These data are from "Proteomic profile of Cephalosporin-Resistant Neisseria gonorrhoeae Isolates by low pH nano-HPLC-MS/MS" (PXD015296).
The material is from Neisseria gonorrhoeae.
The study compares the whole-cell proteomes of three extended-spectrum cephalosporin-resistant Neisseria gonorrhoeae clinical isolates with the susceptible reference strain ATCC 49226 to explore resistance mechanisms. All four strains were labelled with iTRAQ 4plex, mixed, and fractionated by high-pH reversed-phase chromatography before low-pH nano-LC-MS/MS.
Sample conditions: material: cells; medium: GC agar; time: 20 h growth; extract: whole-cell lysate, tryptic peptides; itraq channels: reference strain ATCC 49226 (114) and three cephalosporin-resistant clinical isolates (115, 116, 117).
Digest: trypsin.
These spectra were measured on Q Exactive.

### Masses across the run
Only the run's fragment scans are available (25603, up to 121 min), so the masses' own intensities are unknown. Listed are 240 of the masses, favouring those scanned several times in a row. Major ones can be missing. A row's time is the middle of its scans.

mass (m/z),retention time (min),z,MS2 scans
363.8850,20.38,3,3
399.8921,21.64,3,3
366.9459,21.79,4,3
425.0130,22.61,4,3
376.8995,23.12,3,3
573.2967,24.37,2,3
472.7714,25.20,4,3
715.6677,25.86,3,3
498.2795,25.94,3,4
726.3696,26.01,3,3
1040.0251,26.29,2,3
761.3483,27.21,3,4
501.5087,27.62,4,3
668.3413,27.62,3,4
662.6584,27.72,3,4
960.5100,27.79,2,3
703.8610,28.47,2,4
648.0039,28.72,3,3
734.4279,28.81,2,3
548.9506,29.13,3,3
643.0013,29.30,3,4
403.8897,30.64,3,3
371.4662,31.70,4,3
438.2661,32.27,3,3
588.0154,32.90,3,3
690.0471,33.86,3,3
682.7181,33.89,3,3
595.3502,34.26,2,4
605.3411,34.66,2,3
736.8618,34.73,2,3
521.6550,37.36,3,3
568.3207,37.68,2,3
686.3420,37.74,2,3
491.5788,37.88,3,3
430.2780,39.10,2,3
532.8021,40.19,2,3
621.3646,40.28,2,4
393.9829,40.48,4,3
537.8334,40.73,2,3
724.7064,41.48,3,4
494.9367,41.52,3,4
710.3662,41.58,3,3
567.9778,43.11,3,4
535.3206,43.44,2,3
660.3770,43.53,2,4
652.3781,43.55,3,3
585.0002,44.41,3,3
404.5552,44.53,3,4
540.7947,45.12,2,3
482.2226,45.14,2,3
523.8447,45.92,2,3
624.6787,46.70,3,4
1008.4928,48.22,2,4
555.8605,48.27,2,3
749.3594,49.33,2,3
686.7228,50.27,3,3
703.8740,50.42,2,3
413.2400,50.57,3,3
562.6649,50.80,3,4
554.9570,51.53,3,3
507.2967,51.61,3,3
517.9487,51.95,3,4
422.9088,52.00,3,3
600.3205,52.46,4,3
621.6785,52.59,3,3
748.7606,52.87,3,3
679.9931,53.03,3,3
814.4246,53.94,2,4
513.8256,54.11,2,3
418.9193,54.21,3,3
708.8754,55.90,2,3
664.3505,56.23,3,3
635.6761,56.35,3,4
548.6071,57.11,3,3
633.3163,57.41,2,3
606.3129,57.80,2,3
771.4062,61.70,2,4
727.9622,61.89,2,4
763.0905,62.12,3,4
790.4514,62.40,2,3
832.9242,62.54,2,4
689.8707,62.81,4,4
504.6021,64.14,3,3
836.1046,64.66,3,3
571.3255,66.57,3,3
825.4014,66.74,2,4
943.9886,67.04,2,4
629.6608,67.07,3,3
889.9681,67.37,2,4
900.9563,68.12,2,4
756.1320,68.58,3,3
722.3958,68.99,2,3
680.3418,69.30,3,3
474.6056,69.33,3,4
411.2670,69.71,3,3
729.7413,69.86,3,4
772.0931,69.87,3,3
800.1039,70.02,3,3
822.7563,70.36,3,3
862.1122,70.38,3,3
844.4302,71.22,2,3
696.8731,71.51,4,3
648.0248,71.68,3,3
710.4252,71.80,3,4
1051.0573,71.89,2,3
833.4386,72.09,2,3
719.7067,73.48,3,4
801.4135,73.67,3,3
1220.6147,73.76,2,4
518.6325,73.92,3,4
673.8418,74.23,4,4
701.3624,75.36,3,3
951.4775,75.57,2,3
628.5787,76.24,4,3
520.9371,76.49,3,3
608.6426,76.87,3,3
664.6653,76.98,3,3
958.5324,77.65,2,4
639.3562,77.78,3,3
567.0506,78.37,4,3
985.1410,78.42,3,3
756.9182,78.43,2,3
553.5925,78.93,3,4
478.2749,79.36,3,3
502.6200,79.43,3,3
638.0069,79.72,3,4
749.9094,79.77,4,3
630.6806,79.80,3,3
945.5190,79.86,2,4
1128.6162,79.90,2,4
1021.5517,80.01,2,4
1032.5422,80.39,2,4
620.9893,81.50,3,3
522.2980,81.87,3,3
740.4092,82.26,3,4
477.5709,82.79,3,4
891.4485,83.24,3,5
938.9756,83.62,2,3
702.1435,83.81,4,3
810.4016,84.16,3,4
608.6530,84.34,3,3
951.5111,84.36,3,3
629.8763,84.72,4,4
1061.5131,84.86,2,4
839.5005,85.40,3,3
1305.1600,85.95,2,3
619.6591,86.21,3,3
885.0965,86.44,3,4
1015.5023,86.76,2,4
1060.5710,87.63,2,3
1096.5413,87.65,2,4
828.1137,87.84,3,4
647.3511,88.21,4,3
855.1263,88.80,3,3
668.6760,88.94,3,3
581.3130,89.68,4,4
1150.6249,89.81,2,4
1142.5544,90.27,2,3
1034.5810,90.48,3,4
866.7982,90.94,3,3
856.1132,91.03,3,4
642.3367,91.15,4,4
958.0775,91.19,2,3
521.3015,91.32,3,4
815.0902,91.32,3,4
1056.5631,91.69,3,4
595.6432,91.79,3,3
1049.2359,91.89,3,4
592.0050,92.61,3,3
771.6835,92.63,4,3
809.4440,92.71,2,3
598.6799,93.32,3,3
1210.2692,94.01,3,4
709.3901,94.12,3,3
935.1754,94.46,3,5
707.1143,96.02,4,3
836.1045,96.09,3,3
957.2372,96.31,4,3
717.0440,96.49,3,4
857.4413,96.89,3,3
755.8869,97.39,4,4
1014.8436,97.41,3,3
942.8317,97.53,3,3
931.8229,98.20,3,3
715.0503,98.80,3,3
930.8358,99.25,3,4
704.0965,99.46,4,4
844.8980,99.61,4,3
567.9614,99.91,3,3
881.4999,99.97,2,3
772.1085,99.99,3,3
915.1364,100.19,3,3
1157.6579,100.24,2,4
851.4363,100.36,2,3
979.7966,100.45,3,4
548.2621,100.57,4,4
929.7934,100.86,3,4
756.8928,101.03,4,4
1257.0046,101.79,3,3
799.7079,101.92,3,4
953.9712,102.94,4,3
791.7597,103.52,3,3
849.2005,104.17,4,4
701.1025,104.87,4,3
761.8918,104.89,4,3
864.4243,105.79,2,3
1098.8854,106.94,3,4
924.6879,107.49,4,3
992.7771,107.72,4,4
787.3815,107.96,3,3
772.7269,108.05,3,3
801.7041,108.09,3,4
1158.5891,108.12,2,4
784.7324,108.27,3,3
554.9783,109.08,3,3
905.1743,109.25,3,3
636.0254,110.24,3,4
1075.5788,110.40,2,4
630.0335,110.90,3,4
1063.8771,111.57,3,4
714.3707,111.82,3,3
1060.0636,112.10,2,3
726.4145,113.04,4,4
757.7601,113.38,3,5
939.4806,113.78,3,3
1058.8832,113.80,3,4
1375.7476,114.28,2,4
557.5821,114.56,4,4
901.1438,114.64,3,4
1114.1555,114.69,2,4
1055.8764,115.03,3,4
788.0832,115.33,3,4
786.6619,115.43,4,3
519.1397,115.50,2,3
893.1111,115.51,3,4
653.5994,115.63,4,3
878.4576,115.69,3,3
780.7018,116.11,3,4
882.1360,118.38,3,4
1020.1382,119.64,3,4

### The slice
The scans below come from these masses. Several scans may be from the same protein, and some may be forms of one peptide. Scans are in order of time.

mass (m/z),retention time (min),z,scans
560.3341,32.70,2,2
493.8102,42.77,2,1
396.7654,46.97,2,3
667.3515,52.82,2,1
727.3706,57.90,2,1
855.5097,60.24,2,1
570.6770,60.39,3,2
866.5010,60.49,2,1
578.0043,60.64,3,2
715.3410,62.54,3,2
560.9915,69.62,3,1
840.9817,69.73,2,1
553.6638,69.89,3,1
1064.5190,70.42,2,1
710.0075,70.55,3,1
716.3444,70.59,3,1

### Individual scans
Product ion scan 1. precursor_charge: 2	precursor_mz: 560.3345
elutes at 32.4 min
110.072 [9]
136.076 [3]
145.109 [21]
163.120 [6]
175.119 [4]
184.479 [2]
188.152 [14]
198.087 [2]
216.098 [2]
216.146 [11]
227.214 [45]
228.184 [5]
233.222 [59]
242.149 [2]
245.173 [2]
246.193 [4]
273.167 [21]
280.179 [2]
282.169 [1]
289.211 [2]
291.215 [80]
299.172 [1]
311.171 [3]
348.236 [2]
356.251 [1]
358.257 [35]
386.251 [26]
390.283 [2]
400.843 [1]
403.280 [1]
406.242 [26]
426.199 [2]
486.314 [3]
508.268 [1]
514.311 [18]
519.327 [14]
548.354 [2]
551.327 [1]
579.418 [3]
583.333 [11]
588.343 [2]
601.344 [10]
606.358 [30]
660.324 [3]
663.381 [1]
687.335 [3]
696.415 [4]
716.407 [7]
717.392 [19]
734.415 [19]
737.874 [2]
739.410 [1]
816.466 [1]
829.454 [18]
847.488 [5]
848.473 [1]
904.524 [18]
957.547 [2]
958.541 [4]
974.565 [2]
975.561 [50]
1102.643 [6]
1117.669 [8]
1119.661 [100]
Matched peaks: 291.215 (y(1)), 406.242 (y(2)), 519.327 (y(3)), 606.358 (y(4)), 734.415 (y(5)), 904.524 (y(7)), 216.146 (b(1)), 273.167 (b(2)), 386.251 (b(3)), 514.311 (b(4)), 601.344 (b(5)), 829.454 (b(7)), 588.343 (y(4)-H2O), 716.407 (y(5)-H2O), 717.392 (y(5)-NH3), 583.333 (b(5)-H2O), 696.415 (b(6)-H2O), 188.152 (a(1)), 245.173 (a(2)), 358.257 (a(3)), 486.314 (a(4)), 551.327 (prec-H2O^2+), 1119.661 (prec), 198.087 (internal QS-H2O), 216.098 (internal QS), 242.149 (internal IQ), 299.172 (internal GIQ), 145.109 (tag ion)
Peptide: (+144.10)-AGIQSIDK(+144.10), confident
From: ABC transporter permease (glnP, A0A1D3EDE5)

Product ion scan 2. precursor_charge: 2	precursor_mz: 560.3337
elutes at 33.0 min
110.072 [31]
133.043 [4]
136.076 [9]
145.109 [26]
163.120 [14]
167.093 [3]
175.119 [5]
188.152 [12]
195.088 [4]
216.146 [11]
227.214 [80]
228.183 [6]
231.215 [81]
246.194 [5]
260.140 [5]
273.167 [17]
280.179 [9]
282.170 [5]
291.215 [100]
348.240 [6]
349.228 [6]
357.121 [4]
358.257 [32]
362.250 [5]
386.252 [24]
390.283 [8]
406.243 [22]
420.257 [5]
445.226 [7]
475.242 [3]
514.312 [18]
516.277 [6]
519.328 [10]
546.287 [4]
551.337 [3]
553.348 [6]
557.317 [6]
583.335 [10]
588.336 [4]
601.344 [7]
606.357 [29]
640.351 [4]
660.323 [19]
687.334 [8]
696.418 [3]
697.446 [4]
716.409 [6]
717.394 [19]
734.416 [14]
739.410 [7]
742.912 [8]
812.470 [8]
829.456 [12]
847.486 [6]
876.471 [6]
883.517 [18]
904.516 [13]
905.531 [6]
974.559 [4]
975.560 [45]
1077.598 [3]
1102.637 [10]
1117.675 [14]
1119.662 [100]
The same precursor as scan 1. Shared peaks include that scan's b(5), b(7), y(1), y(2), y(3), y(4), y(5) and y(7).
Matched peaks: 291.215 (y(1)), 406.243 (y(2)), 519.328 (y(3)), 606.357 (y(4)), 734.416 (y(5)), 904.516 (y(7)), 216.146 (b(1)), 273.167 (b(2)), 386.252 (b(3)), 514.312 (b(4)), 601.344 (b(5)), 829.456 (b(7)), 716.409 (y(5)-H2O), 717.394 (y(5)-NH3), 583.335 (b(5)-H2O), 696.418 (b(6)-H2O), 188.152 (a(1)), 358.257 (a(3)), 551.337 (prec-H2O^2+), 1119.662 (prec), 145.109 (tag ion)
Peptide: (+144.10)-AGIQSIDK(+144.10), confident
From: ABC transporter permease (glnP, A0A1D3EDE5)

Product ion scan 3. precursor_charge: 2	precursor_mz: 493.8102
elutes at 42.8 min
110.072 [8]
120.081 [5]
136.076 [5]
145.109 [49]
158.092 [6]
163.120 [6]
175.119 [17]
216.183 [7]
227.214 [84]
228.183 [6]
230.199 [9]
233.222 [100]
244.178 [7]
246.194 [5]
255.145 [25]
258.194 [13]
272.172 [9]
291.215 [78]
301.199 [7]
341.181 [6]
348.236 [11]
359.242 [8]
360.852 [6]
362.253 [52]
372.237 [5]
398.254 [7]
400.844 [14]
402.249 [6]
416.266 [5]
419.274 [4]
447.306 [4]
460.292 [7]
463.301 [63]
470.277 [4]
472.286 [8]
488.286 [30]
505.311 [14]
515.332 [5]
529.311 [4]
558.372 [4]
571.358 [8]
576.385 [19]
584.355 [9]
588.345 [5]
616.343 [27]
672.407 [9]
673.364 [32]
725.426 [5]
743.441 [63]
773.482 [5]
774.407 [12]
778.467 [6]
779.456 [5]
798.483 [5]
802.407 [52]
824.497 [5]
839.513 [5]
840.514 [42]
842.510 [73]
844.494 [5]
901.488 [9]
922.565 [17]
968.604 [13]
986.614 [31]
Matched peaks: 175.119 (y(1)), 272.172 (y(2)), 472.286 (y(4)), 571.358 (y(5)), 672.407 (y(6)), 743.441 (y(7)), 244.178 (b(1)), 416.266 (b(3)), 515.332 (b(4)), 158.092 (y(1)-NH3), 255.145 (y(2)-NH3), 725.426 (y(7)-H2O), 398.254 (b(3)-H2O), 584.355 (b(5)-H2O), 216.183 (a(1)), 986.614 (prec), 145.109 (tag ion)
Peptide: (+144.10)-VATVSLPR, confident
From: Trypsin (P00761, Sus scrofa), a common contaminant
Looks chimeric with: (+144.10)-ITEQGEVITAK(+144.10)/3 at m/z 492.96, with 291.215 (y(1)), 359.242 (b(2)), 362.253 (y(2)), 463.301 (y(3)), 488.286 (b(3)), 576.385 (y(4)), 616.343 (b(4)), 673.364 (b(5)), 802.407 (b(6))

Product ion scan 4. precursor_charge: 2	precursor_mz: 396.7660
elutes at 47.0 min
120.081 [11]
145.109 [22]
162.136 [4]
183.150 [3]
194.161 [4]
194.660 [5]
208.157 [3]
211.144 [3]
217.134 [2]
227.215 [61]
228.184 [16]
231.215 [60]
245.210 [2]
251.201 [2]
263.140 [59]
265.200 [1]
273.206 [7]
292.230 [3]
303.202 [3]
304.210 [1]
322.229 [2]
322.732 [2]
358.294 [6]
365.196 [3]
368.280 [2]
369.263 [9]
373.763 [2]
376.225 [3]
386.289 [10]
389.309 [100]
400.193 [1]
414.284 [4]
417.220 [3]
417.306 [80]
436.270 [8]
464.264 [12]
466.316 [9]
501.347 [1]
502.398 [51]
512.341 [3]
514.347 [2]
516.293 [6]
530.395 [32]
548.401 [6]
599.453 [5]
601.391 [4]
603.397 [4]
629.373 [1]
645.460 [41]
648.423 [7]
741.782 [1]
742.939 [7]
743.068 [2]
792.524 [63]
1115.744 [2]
Matched peaks: nothing assigned
Peptide: not identified

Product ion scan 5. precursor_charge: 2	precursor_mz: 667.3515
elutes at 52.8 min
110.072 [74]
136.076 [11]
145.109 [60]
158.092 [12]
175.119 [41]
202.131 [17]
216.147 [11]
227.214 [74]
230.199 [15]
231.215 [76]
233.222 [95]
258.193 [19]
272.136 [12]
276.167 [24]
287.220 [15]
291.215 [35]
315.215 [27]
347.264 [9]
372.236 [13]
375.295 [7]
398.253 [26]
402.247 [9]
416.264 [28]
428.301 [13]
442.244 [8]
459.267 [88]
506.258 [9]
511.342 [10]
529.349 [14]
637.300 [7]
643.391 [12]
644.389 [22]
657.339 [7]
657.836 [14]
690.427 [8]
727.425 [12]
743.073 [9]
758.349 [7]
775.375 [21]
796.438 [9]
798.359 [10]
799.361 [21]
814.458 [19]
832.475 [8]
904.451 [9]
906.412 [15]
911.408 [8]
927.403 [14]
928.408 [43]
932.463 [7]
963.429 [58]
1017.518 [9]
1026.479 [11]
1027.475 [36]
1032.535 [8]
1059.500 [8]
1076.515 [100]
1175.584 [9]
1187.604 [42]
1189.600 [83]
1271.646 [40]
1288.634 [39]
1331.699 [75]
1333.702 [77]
Matched peaks: 175.119 (y(1)), 402.247 (y(3)), 459.267 (y(4)), 775.375 (y(7)), 906.412 (y(8)), 963.429 (y(9)), 1076.515 (y(10)), 258.193 (b(1)), 428.301 (b(3)), 932.463 (b(8)), 158.092 (y(1)-NH3), 272.136 (y(2)-NH3), 442.244 (y(4)-NH3), 758.349 (y(7)-NH3), 230.199 (a(1)), 1333.702 (prec), 145.109 (tag ion)
Peptide: (+144.10)-ILGMNSDGINR, confident
From: UvrABC system protein C (uvrC, Q5F928)

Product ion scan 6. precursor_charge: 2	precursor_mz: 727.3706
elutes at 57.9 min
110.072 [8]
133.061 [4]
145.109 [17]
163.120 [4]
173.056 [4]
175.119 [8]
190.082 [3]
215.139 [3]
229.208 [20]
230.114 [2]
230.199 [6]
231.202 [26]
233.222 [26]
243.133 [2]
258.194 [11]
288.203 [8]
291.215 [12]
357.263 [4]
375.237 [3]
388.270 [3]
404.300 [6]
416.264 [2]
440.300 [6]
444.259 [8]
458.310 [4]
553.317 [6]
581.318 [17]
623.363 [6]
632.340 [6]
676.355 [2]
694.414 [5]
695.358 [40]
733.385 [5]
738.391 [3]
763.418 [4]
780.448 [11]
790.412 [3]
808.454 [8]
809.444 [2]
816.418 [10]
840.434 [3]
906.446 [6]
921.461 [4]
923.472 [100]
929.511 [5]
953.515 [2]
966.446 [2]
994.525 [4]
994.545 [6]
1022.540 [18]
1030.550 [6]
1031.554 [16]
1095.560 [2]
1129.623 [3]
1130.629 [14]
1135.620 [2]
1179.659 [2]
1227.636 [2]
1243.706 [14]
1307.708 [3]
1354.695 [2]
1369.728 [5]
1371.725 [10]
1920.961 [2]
Matched peaks: 133.061 (y(1)), 190.082 (y(2)), 258.194 (b(1)), 444.259 (b(3)), 581.318 (b(4)), 695.358 (b(5)), 923.472 (b(7)), 1022.540 (b(8)), 1135.620 (b(9)), 173.056 (y(2)-NH3), 906.446 (b(7)-NH3), 230.199 (a(1)), 416.264 (a(3)), 994.545 (a(8)), 215.139 (internal LE-CO), 243.133 (internal LE), 110.072 (imm H), 145.109 (tag ion)
Peptide: (+144.10)-LGEHNIDVLEGN, confident
From: Trypsin (P00761, Sus scrofa), a common contaminant

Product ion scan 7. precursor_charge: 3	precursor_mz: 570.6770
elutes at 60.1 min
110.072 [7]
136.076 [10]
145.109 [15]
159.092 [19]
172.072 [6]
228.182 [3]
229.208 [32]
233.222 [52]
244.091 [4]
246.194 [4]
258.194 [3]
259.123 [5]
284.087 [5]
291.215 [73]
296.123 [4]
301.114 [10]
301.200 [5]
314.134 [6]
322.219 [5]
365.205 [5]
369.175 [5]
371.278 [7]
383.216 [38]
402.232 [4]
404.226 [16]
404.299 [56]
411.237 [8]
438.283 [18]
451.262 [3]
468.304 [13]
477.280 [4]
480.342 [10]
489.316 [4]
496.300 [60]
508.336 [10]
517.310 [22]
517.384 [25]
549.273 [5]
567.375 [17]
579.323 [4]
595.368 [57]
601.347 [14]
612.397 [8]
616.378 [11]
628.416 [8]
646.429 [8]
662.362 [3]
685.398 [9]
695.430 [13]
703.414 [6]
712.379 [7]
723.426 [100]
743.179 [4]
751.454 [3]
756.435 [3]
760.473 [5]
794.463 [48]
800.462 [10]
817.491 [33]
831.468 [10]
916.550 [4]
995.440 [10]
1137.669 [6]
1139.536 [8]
Matched peaks: 291.215 (y(1)), 404.299 (y(2)), 517.384 (y(3)), 646.429 (y(4)), 760.473 (y(5)), 817.491 (y(6)), 916.550 (y(7)), 383.216 (b(2)), 496.300 (b(3)), 595.368 (b(4)), 723.426 (b(5)), 794.463 (b(6)), 628.416 (y(4)-H2O), 800.462 (y(6)-NH3), 365.205 (b(2)-H2O), 468.304 (a(3)), 567.375 (a(4)), 695.430 (a(5)), 172.072 (internal GN), 244.091 (internal NE), 301.114 (internal GNE), 110.072 (imm H), 145.109 (tag ion)
Peptide: (+144.10)-THLVQAVGNELLK(+144.10), confident
From: Chromosomal replication initiator protein DnaA (dnaA, Q5FAJ2)

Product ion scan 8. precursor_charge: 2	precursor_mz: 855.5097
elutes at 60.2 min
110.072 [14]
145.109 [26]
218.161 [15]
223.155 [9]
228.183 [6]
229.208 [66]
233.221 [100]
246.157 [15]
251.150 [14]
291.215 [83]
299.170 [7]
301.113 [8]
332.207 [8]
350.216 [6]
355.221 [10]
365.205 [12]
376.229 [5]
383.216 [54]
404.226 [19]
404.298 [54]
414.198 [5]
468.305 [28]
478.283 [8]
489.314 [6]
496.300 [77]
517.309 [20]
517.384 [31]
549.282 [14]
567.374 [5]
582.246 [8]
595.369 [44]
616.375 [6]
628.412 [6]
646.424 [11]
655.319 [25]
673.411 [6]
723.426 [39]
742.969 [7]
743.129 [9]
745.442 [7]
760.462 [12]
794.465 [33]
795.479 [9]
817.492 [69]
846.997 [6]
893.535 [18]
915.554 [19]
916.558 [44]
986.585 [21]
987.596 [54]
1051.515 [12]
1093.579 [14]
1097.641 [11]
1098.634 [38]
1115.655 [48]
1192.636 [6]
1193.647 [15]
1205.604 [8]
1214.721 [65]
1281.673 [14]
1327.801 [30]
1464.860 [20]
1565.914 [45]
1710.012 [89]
The same neutral mass as scan 7, in a different charge state and at about the same time. Shared peaks include scan 7's b(6), y(1), y(2), y(3), y(4), y(5), y(6) and y(7).
Matched peaks: 291.215 (y(1)), 404.298 (y(2)), 517.384 (y(3)), 646.424 (y(4)), 760.462 (y(5)), 817.492 (y(6)), 916.558 (y(7)), 987.596 (y(8)), 1115.655 (y(9)), 1214.721 (y(10)), 1327.801 (y(11)), 1464.860 (y(12)), 246.157 (b(1)), 383.216 (b(2)), 496.300 (b(3)), 595.369 (b(4)), 723.426 (b(5)), 794.465 (b(6)), 893.535 (b(7)), 1193.647 (b(10)), 628.412 (y(4)-H2O), 1097.641 (y(9)-H2O), 1098.634 (y(9)-NH3), 365.205 (b(2)-H2O), 218.161 (a(1)), 355.221 (a(2)), 468.305 (a(3)), 567.374 (a(4)), 846.997 (prec-NH3^2+), 1710.012 (prec), 223.155 (internal HL-CO), 251.150 (internal HL), 299.170 (internal VQA), 301.113 (internal GNE), 350.216 (internal HLV), 414.198 (internal GNEL), 110.072 (imm H), 145.109 (tag ion)
Peptide: (+144.10)-THLVQAVGNELLK(+144.10), confident
From: Chromosomal replication initiator protein DnaA (dnaA, Q5FAJ2)

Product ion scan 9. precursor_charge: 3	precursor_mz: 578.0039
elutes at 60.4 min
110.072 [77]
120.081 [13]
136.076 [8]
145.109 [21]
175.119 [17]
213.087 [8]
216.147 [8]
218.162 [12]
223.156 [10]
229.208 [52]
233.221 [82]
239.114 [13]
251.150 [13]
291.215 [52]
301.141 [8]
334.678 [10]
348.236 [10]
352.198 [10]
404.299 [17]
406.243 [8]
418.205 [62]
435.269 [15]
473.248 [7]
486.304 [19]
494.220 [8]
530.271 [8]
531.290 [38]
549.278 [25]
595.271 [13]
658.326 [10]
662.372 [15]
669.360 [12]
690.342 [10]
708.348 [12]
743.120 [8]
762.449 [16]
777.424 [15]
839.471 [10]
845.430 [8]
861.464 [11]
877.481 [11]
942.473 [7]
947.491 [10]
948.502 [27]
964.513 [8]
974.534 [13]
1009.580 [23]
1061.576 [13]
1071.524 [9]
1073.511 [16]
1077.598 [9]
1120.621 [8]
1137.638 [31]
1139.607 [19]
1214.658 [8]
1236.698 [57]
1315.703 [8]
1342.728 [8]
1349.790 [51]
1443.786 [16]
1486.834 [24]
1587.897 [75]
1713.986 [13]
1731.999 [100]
Relative to scan 7, this peptide measures about 21.98 Da heavier. The peaks in common include that scan's y(1) and y(2). Shifted by that mass: scan 7's y(6) to 839.471.
Matched peaks: 291.215 (y(1)), 404.299 (y(2)), 839.471 (y(6)), 1009.580 (y(8)), 1137.638 (y(9)), 1236.698 (y(10)), 1349.790 (y(11)), 1486.834 (y(12)), 218.162 (a(1)), 1731.999 (prec), 110.072 (imm H), 145.109 (tag ion)
Peptide: (+144.10)-THLVQAVGNELLK(+144.10) + a sodium ion in place of a proton (+21.982 Da) (site open), probable
From: Chromosomal replication initiator protein DnaA (dnaA, Q5FAJ2)

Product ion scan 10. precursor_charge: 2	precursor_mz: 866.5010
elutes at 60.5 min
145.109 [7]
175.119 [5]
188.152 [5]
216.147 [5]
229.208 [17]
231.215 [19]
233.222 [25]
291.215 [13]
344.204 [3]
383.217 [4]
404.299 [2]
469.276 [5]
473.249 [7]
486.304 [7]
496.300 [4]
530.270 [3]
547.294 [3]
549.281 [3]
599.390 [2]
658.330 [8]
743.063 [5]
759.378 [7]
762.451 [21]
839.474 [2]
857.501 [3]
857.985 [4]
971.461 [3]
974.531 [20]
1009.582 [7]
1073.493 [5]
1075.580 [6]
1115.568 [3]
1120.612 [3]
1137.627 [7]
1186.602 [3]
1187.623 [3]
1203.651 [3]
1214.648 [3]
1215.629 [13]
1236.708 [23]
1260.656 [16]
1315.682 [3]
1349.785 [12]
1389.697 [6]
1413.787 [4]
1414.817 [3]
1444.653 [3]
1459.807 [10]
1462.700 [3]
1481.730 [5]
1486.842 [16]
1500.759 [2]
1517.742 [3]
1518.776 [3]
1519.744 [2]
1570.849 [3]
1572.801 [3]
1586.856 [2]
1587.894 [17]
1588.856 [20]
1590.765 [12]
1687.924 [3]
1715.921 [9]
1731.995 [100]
Same neutral mass as scan 9, in a different charge state and at about the same time. Shared peaks include that scan's y(1), y(2), y(6), y(8), y(9), y(10), y(11) and y(12).
Matched peaks: 291.215 (y(1)), 404.299 (y(2)), 839.474 (y(6)), 1009.582 (y(8)), 1137.627 (y(9)), 1236.708 (y(10)), 1349.785 (y(11)), 1486.842 (y(12)), 383.217 (b(2)), 496.300 (b(3)), 1215.629 (b(10)), 1120.612 (y(9)-NH3), 1187.623 (a(10)), 857.501 (prec-H2O^2+), 857.985 (prec-NH3^2+), 1731.995 (prec), 145.109 (tag ion)
Peptide: (+144.10)-THLVQAVGNELLK(+144.10) with a sodium ion in place of a proton (+21.982 Da); the site is not settled, probable
From: Chromosomal replication initiator protein DnaA (dnaA, Q5FAJ2)

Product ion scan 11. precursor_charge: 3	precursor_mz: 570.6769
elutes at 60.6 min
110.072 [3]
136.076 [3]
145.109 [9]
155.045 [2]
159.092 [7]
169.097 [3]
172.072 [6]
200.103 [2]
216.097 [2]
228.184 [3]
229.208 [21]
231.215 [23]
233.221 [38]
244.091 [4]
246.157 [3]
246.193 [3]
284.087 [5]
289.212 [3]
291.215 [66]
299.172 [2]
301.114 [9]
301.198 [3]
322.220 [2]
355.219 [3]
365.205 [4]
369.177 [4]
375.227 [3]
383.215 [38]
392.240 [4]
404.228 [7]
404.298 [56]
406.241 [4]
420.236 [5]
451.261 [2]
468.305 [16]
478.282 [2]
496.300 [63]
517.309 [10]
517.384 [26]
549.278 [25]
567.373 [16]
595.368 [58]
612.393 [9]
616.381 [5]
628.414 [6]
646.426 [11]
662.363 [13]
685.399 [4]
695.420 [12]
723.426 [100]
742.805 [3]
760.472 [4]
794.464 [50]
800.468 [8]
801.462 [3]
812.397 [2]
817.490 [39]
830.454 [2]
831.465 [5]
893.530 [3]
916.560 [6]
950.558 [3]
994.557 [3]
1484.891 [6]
The same precursor as scan 7. The peaks in common include scan 7's b(6), y(1), y(2), y(3), y(4), y(5), y(6) and y(7).
Matched peaks: 291.215 (y(1)), 404.298 (y(2)), 517.384 (y(3)), 646.426 (y(4)), 760.472 (y(5)), 817.490 (y(6)), 916.560 (y(7)), 246.157 (b(1)), 383.215 (b(2)), 496.300 (b(3)), 595.368 (b(4)), 723.426 (b(5)), 794.464 (b(6)), 893.530 (b(7)), 950.558 (b(8)), 628.414 (y(4)-H2O), 800.468 (y(6)-NH3), 365.205 (b(2)-H2O), 355.219 (a(2)), 468.305 (a(3)), 567.373 (a(4)), 172.072 (internal GN), 200.103 (internal QA), 216.097 (internal NE-CO), 244.091 (internal NE), 299.172 (internal VQA), 301.114 (internal GNE), 110.072 (imm H), 145.109 (tag ion)
Peptide: (+144.10)-THLVQAVGNELLK(+144.10), confident
From: Chromosomal replication initiator protein DnaA (dnaA, Q5FAJ2)

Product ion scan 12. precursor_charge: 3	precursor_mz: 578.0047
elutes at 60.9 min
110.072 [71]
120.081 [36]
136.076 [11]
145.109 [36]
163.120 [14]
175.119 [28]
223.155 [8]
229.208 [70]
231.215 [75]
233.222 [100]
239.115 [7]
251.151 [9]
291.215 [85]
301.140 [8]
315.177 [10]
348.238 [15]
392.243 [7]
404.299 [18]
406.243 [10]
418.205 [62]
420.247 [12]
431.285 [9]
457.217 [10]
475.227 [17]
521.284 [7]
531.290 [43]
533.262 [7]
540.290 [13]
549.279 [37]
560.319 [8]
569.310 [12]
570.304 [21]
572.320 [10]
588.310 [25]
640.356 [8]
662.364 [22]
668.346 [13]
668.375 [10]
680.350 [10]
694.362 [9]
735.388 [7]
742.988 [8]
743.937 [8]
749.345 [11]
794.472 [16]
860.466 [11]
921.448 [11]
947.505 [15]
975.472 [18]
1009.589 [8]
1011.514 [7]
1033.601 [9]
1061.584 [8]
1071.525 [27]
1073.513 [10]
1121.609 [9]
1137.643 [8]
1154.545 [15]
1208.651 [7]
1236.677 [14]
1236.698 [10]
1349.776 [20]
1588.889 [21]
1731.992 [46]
Same precursor as scan 9. The peaks in common include scan 9's y(1), y(2), y(8), y(9), y(10) and y(11).
Matched peaks: 291.215 (y(1)), 404.299 (y(2)), 420.247 (y(6)^2+), 1009.589 (y(8)), 1137.643 (y(9)), 1236.698 (y(10)), 1349.776 (y(11)), 743.937 (y(12)^2+), 794.472 (b(6)), 560.319 (y(9)-H2O^2+), 572.320 (prec-NH3^3+), 110.072 (imm H), 145.109 (tag ion)
Peptide: (+144.10)-THLVQAVGNELLK(+144.10) + a sodium ion in place of a proton (+21.982 Da) (site open), probable
From: Chromosomal replication initiator protein DnaA (dnaA, Q5FAJ2)

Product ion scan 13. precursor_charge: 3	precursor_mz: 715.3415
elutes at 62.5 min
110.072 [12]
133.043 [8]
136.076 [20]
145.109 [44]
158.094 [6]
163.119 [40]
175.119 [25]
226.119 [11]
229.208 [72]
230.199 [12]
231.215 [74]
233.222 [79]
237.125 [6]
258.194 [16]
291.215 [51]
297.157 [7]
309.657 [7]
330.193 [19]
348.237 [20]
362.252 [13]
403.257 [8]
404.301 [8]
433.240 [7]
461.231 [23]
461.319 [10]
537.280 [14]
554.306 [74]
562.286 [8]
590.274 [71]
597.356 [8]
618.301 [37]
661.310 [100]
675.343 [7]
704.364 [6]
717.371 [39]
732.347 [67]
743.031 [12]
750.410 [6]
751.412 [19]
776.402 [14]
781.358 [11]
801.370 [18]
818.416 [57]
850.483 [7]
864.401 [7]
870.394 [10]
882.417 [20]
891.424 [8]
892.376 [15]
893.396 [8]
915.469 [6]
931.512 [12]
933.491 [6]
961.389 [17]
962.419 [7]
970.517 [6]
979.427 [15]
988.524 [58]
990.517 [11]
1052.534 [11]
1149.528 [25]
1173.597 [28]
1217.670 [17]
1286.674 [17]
Matched peaks: 175.119 (y(1)), 618.301 (y(5)), 309.657 (y(5)^2+), 781.358 (y(6)), 882.417 (y(7)), 1052.534 (y(9)), 330.193 (b(2)), 461.231 (b(3)), 590.274 (b(4)), 661.310 (b(5)), 732.347 (b(6)), 892.376 (b(7)), 979.427 (b(8)), 1149.528 (b(10)), 158.094 (y(1)-NH3), 554.306 (y(5)-CH4SO), 717.371 (y(6)-CH4SO), 818.416 (y(7)-CH4SO), 864.401 (y(7)-H2O), 988.524 (y(9)-CH4SO), 961.389 (b(8)-H2O), 433.240 (a(3)), 297.157 (internal PQA), 133.043 (imm C(cam)), 136.076 (imm Y), 145.109 (tag ion)
Peptide: (+144.10)-GQMEAAC(+57.02)SLGLTYPQAM(+15.99)R, confident
From: ABC transporter permease (glnP, A0A1D3EDE5)

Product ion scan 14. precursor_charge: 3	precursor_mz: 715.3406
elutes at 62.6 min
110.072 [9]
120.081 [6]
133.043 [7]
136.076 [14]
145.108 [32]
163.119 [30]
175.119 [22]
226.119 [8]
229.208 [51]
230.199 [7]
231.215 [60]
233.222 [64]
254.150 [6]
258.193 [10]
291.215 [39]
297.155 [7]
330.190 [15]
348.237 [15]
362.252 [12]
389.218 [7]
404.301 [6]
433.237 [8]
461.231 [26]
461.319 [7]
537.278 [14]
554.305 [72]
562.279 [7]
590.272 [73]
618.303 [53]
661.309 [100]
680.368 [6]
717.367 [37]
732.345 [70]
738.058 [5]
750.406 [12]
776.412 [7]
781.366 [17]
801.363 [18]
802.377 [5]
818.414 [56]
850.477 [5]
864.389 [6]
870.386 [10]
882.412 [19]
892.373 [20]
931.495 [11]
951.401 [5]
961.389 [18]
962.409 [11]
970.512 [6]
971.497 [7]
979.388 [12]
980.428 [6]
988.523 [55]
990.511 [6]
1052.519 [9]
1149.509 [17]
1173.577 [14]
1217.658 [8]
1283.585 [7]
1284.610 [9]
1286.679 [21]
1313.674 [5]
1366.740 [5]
Same precursor as scan 13 and at about the same time. The peaks in common include that scan's b(6), b(7), b(10), y(1), y(5), y(6), y(7) and y(9).
Matched peaks: 175.119 (y(1)), 618.303 (y(5)), 781.366 (y(6)), 882.412 (y(7)), 1052.519 (y(9)), 330.190 (b(2)), 461.231 (b(3)), 590.272 (b(4)), 661.309 (b(5)), 732.345 (b(6)), 892.373 (b(7)), 1149.509 (b(10)), 554.305 (y(5)-CH4SO), 717.367 (y(6)-CH4SO), 818.414 (y(7)-CH4SO), 931.495 (y(8)-CH4SO), 988.523 (y(9)-CH4SO), 433.237 (a(3)), 562.279 (a(4)), 297.155 (internal PQA), 133.043 (imm C(cam)), 136.076 (imm Y), 145.108 (tag ion)
Peptide: (+144.10)-GQMEAAC(+57.02)SLGLTYPQAM(+15.99)R, confident
From: ABC transporter permease (glnP, A0A1D3EDE5)

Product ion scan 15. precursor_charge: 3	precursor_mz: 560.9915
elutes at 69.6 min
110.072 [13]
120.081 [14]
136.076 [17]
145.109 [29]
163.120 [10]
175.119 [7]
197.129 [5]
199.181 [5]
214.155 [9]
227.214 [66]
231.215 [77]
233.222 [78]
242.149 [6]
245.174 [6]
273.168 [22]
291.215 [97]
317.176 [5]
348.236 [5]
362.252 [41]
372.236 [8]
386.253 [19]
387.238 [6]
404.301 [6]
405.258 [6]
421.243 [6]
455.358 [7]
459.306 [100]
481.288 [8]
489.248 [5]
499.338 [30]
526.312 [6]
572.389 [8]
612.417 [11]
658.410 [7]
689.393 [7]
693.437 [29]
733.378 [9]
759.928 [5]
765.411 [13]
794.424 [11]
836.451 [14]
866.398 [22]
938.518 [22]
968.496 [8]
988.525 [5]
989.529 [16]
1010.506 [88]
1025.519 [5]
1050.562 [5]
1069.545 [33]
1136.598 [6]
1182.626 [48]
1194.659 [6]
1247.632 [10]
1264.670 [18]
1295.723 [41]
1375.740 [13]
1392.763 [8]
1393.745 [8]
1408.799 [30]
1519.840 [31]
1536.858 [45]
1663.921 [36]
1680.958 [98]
Matched peaks: 291.215 (y(1)), 362.252 (y(2)), 459.306 (y(3)), 572.389 (y(4)), 968.496 (y(7)), 1069.545 (y(8)), 1182.626 (y(9)), 1295.723 (y(10)), 1408.799 (y(11)), 273.168 (b(1)), 386.253 (b(2)), 499.338 (b(3)), 612.417 (b(4)), 1010.506 (b(7)), 245.174 (a(1)), 1680.958 (prec), 145.109 (tag ion)
Peptide: (+144.10)-QLILTC(+57.02)DVLPAK(+144.10) plus a sodium ion in place of a proton (+21.982 Da), site not determined, probable
From: Chromosomal replication initiator protein DnaA (dnaA, Q5FAJ2)

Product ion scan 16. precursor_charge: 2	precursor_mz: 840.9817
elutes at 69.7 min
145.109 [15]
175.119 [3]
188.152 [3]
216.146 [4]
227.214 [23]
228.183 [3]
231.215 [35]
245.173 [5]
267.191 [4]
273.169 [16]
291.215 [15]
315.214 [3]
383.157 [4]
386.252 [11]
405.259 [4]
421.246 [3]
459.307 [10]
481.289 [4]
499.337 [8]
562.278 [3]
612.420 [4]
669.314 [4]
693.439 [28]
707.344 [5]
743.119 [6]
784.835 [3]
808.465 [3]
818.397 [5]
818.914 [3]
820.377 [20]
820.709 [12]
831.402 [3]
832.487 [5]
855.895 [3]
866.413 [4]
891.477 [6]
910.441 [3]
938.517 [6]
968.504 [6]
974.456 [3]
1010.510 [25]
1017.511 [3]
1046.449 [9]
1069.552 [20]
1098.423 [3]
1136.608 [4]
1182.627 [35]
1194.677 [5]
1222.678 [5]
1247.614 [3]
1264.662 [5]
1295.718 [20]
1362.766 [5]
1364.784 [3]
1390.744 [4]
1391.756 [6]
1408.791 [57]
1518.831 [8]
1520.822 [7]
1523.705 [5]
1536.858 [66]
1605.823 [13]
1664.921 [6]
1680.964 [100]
The same neutral mass as scan 15, in a different charge state and at about the same time. Shared peaks include that scan's b(7), y(1), y(3), y(7), y(8), y(9), y(10) and y(11).
Matched peaks: 291.215 (y(1)), 459.307 (y(3)), 808.465 (y(6)), 968.504 (y(7)), 1069.552 (y(8)), 1182.627 (y(9)), 1295.718 (y(10)), 1408.791 (y(11)), 273.169 (b(1)), 386.252 (b(2)), 499.337 (b(3)), 612.420 (b(4)), 1010.510 (b(7)), 1222.678 (b(9)), 1390.744 (b(11)), 1391.756 (y(11)-NH3), 245.173 (a(1)), 1362.766 (a(11)), 1680.964 (prec), 145.109 (tag ion)
Peptide: (+144.10)-QLILTC(+57.02)DVLPAK(+144.10) with a sodium ion in place of a proton (+21.982 Da) (unlocalised), probable
From: Chromosomal replication initiator protein DnaA (dnaA, Q5FAJ2)

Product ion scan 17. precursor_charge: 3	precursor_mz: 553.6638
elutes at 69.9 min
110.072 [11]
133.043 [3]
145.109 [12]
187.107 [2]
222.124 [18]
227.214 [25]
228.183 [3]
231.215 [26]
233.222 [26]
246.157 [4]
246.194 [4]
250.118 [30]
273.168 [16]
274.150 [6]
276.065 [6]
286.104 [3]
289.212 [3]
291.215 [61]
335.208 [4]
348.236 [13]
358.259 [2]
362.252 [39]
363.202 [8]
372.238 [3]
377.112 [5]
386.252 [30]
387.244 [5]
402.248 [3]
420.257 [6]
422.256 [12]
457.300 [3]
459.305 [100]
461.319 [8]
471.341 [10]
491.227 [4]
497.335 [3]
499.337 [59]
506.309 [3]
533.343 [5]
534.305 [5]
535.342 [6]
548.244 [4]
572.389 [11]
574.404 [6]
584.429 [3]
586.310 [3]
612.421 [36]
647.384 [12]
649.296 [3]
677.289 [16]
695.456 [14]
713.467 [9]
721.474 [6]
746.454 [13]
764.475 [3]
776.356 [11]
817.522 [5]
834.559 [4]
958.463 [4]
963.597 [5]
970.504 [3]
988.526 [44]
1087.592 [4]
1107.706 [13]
Compared with scan 16, this peptide measures about 21.98 Da lighter. Shared peaks include scan 16's b(1), b(2), b(3), b(4), y(1) and y(3). Moved by the same mass: scan 16's b(7) to 988.526.
Matched peaks: 291.215 (y(1)), 362.252 (y(2)), 459.305 (y(3)), 572.389 (y(4)), 273.168 (b(1)), 386.252 (b(2)), 499.337 (b(3)), 612.421 (b(4)), 713.467 (b(5)), 988.526 (b(7)), 1087.592 (b(8)), 695.456 (b(5)-H2O), 358.259 (a(2)), 471.341 (a(3)), 584.429 (a(4)), 276.065 (internal C(+57.02)D), 377.112 (internal TC(+57.02)D), 133.043 (imm C(cam)), 145.109 (tag ion)
Peptide: (+144.10)-QLILTC(+57.02)DVLPAK(+144.10), confident
From: Chromosomal replication initiator protein DnaA (dnaA, Q5FAJ2)
Looks chimeric with: (+144.10)-ELFLLGK(+144.10)/2 at m/z 554.35, with 348.236 (y(2)), 461.319 (y(3)), 534.305 (b(3)), 574.404 (y(4)), 721.474 (y(5)), 834.559 (y(6))

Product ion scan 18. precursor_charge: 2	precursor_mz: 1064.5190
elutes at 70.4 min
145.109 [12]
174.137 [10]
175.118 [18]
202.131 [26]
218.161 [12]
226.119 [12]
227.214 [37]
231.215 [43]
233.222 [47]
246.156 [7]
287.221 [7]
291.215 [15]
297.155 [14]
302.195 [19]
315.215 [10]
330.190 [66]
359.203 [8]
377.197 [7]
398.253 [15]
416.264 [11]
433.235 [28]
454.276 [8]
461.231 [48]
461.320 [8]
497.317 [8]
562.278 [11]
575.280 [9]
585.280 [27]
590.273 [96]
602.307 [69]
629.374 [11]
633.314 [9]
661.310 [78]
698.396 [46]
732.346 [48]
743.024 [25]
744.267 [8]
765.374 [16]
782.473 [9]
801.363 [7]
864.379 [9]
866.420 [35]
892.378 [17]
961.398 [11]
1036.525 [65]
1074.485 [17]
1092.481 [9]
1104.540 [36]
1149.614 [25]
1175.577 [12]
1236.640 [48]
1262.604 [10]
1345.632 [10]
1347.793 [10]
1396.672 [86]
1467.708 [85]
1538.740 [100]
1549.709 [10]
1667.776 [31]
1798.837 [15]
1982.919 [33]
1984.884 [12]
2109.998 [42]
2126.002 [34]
Compared with scan 14, the neutral mass is about 15.98 Da lighter. Recurring here: that scan's b(2), b(3), b(4), b(5), b(6), b(7) and y(1). Shifted by that mass: that scan's y(6) to 765.374, y(7) to 866.420, y(9) to 1036.525.
Matched peaks: 175.118 (y(1)), 377.197 (y(3)), 602.307 (y(5)), 765.374 (y(6)), 866.420 (y(7)), 1036.525 (y(9)), 1149.614 (y(10)), 1236.640 (y(11)), 1396.672 (y(12)), 1467.708 (y(13)), 1538.740 (y(14)), 1667.776 (y(15)), 1798.837 (y(16)), 202.131 (b(1)), 330.190 (b(2)), 461.231 (b(3)), 590.273 (b(4)), 661.310 (b(5)), 732.346 (b(6)), 892.378 (b(7)), 1262.604 (b(11)), 585.280 (y(5)-NH3), 961.398 (b(8)-H2O), 1074.485 (b(9)-H2O), 1345.632 (b(12)-H2O), 174.137 (a(1)), 302.195 (a(2)), 433.235 (a(3)), 562.278 (a(4)), 633.314 (a(5)), 864.379 (a(7)), 226.119 (internal PQ), 297.155 (internal PQA), 145.109 (tag ion)
Peptide: (+144.10)-GQMEAAC(+57.02)SLGLTYPQAMR, probable
From: ABC transporter permease (glnP, A0A1D3EDE5)

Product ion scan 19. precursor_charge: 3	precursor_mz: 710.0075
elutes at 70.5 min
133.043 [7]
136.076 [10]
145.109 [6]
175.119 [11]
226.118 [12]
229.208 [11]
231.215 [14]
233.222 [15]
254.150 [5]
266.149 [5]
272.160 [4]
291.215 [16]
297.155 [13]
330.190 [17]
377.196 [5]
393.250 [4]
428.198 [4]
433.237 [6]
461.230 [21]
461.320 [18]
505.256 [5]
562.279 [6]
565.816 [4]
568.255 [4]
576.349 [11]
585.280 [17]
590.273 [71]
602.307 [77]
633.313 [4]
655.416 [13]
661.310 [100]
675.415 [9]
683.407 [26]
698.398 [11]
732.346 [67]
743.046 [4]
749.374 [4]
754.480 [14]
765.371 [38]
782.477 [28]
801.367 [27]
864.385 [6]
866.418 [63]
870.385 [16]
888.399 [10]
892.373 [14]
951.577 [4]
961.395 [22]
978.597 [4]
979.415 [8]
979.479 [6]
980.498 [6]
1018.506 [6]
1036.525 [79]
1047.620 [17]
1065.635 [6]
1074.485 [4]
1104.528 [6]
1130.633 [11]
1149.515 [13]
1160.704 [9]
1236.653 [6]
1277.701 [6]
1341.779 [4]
Same neutral mass as scan 18, in a different charge state and at about the same time. Shared peaks include that scan's b(6), b(7), y(1), y(3), y(5), y(6), y(7) and y(9).
Matched peaks: 175.119 (y(1)), 377.196 (y(3)), 505.256 (y(4)), 602.307 (y(5)), 765.371 (y(6)), 866.418 (y(7)), 1036.525 (y(9)), 330.190 (b(2)), 461.230 (b(3)), 590.273 (b(4)), 661.310 (b(5)), 732.346 (b(6)), 892.373 (b(7)), 979.415 (b(8)), 1149.515 (b(10)), 585.280 (y(5)-NH3), 1018.506 (y(9)-H2O), 961.395 (b(8)-H2O), 1074.485 (b(9)-H2O), 433.237 (a(3)), 562.279 (a(4)), 633.313 (a(5)), 864.385 (a(7)), 226.118 (internal PQ), 254.150 (internal GLT-H2O), 272.160 (internal GLT), 297.155 (internal PQA), 428.198 (internal PQAM), 133.043 (imm C(cam)), 136.076 (imm Y), 145.109 (tag ion)
Peptide: (+144.10)-GQMEAAC(+57.02)SLGLTYPQAMR, confident
From: ABC transporter permease (glnP, A0A1D3EDE5)

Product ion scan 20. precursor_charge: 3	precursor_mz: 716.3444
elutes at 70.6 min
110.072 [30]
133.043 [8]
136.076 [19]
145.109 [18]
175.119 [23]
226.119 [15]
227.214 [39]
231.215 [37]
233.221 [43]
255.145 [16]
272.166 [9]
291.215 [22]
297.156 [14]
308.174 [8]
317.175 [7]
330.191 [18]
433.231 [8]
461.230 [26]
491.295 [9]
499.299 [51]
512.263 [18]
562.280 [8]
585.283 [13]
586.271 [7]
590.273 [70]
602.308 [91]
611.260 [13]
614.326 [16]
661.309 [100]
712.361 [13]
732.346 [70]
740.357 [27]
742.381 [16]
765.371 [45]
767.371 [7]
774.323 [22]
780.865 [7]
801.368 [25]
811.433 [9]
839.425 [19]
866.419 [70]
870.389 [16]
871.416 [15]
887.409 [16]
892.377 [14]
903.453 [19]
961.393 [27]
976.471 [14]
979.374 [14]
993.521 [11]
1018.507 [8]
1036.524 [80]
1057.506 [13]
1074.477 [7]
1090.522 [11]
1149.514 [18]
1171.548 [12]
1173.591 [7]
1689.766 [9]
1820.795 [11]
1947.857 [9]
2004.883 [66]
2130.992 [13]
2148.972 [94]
Matched peaks: 175.119 (y(1)), 330.191 (b(2)), 461.230 (b(3)), 590.273 (b(4)), 661.309 (b(5)), 732.346 (b(6)), 892.377 (b(7)), 1149.514 (b(10)), 961.393 (b(8)-H2O), 1074.477 (b(9)-H2O), 433.231 (a(3)), 562.280 (a(4)), 297.156 (internal PQA), 133.043 (imm C(cam)), 136.076 (imm Y), 145.109 (tag ion)
Peptide: (+144.10)-GQMEAAC(+57.02)SLGLTYPQAM(+15.99)R isolated at M+3, probable
From: ABC transporter permease (glnP, A0A1D3EDE5)

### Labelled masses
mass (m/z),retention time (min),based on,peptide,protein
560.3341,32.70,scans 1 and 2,(+144.10)-AGIQSIDK(+144.10),glnP
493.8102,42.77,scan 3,(+144.10)-VATVSLPR,"Trypsin (P00761) of Sus scrofa, a contaminant"
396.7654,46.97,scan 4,unknown,-
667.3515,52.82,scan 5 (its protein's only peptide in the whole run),(+144.10)-ILGMNSDGINR,uvrC (rests on one peptide)
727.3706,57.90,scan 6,(+144.10)-LGEHNIDVLEGN,"Trypsin (P00761) of Sus scrofa, a contaminant"
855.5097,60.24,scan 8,(+144.10)-THLVQAVGNELLK(+144.10),dnaA
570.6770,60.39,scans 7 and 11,(+144.10)-THLVQAVGNELLK(+144.10),dnaA
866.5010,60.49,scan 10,(+144.10)-THLVQAVGNELLK(+144.10) + a sodium ion in place of a proton (+21.982 Da) (site open),dnaA
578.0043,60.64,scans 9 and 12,(+144.10)-THLVQAVGNELLK(+144.10) + a sodium ion in place of a proton (+21.982 Da) (site open),dnaA
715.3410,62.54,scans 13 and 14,(+144.10)-GQMEAAC(+57.02)SLGLTYPQAM(+15.99)R,glnP
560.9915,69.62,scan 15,"(+144.10)-QLILTC(+57.02)DVLPAK(+144.10) and a sodium ion in place of a proton (+21.982 Da), position not fixed by the fragments",dnaA
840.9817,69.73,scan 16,(+144.10)-QLILTC(+57.02)DVLPAK(+144.10) with a sodium ion in place of a proton (+21.982 Da) (unlocalised),dnaA
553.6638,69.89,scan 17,(+144.10)-QLILTC(+57.02)DVLPAK(+144.10),dnaA
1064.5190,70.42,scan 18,(+144.10)-GQMEAAC(+57.02)SLGLTYPQAMR,glnP
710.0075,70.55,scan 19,(+144.10)-GQMEAAC(+57.02)SLGLTYPQAMR,glnP
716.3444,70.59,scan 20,(+144.10)-GQMEAAC(+57.02)SLGLTYPQAM(+15.99)R isolated at M+3,glnP

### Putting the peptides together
- Scans 1, 2, 13, 14, 18, 19 and 20: 2 peptides of ABC transporter permease (glnP, A0A1D3EDE5). These scans cover residues 138-163 of its 248 residues.
- Scans 3 and 6: 2 peptides of Trypsin (P00761, Sus scrofa), a common contaminant. These scans cover residues 58-69 and 108-115 of its 231 residues.
- Scans 7, 8, 9, 10, 11, 12, 15, 16 and 17: 2 peptides of Chromosomal replication initiator protein DnaA (dnaA, Q5FAJ2). These scans cover residues 229-241 and 313-324 of its 518 residues.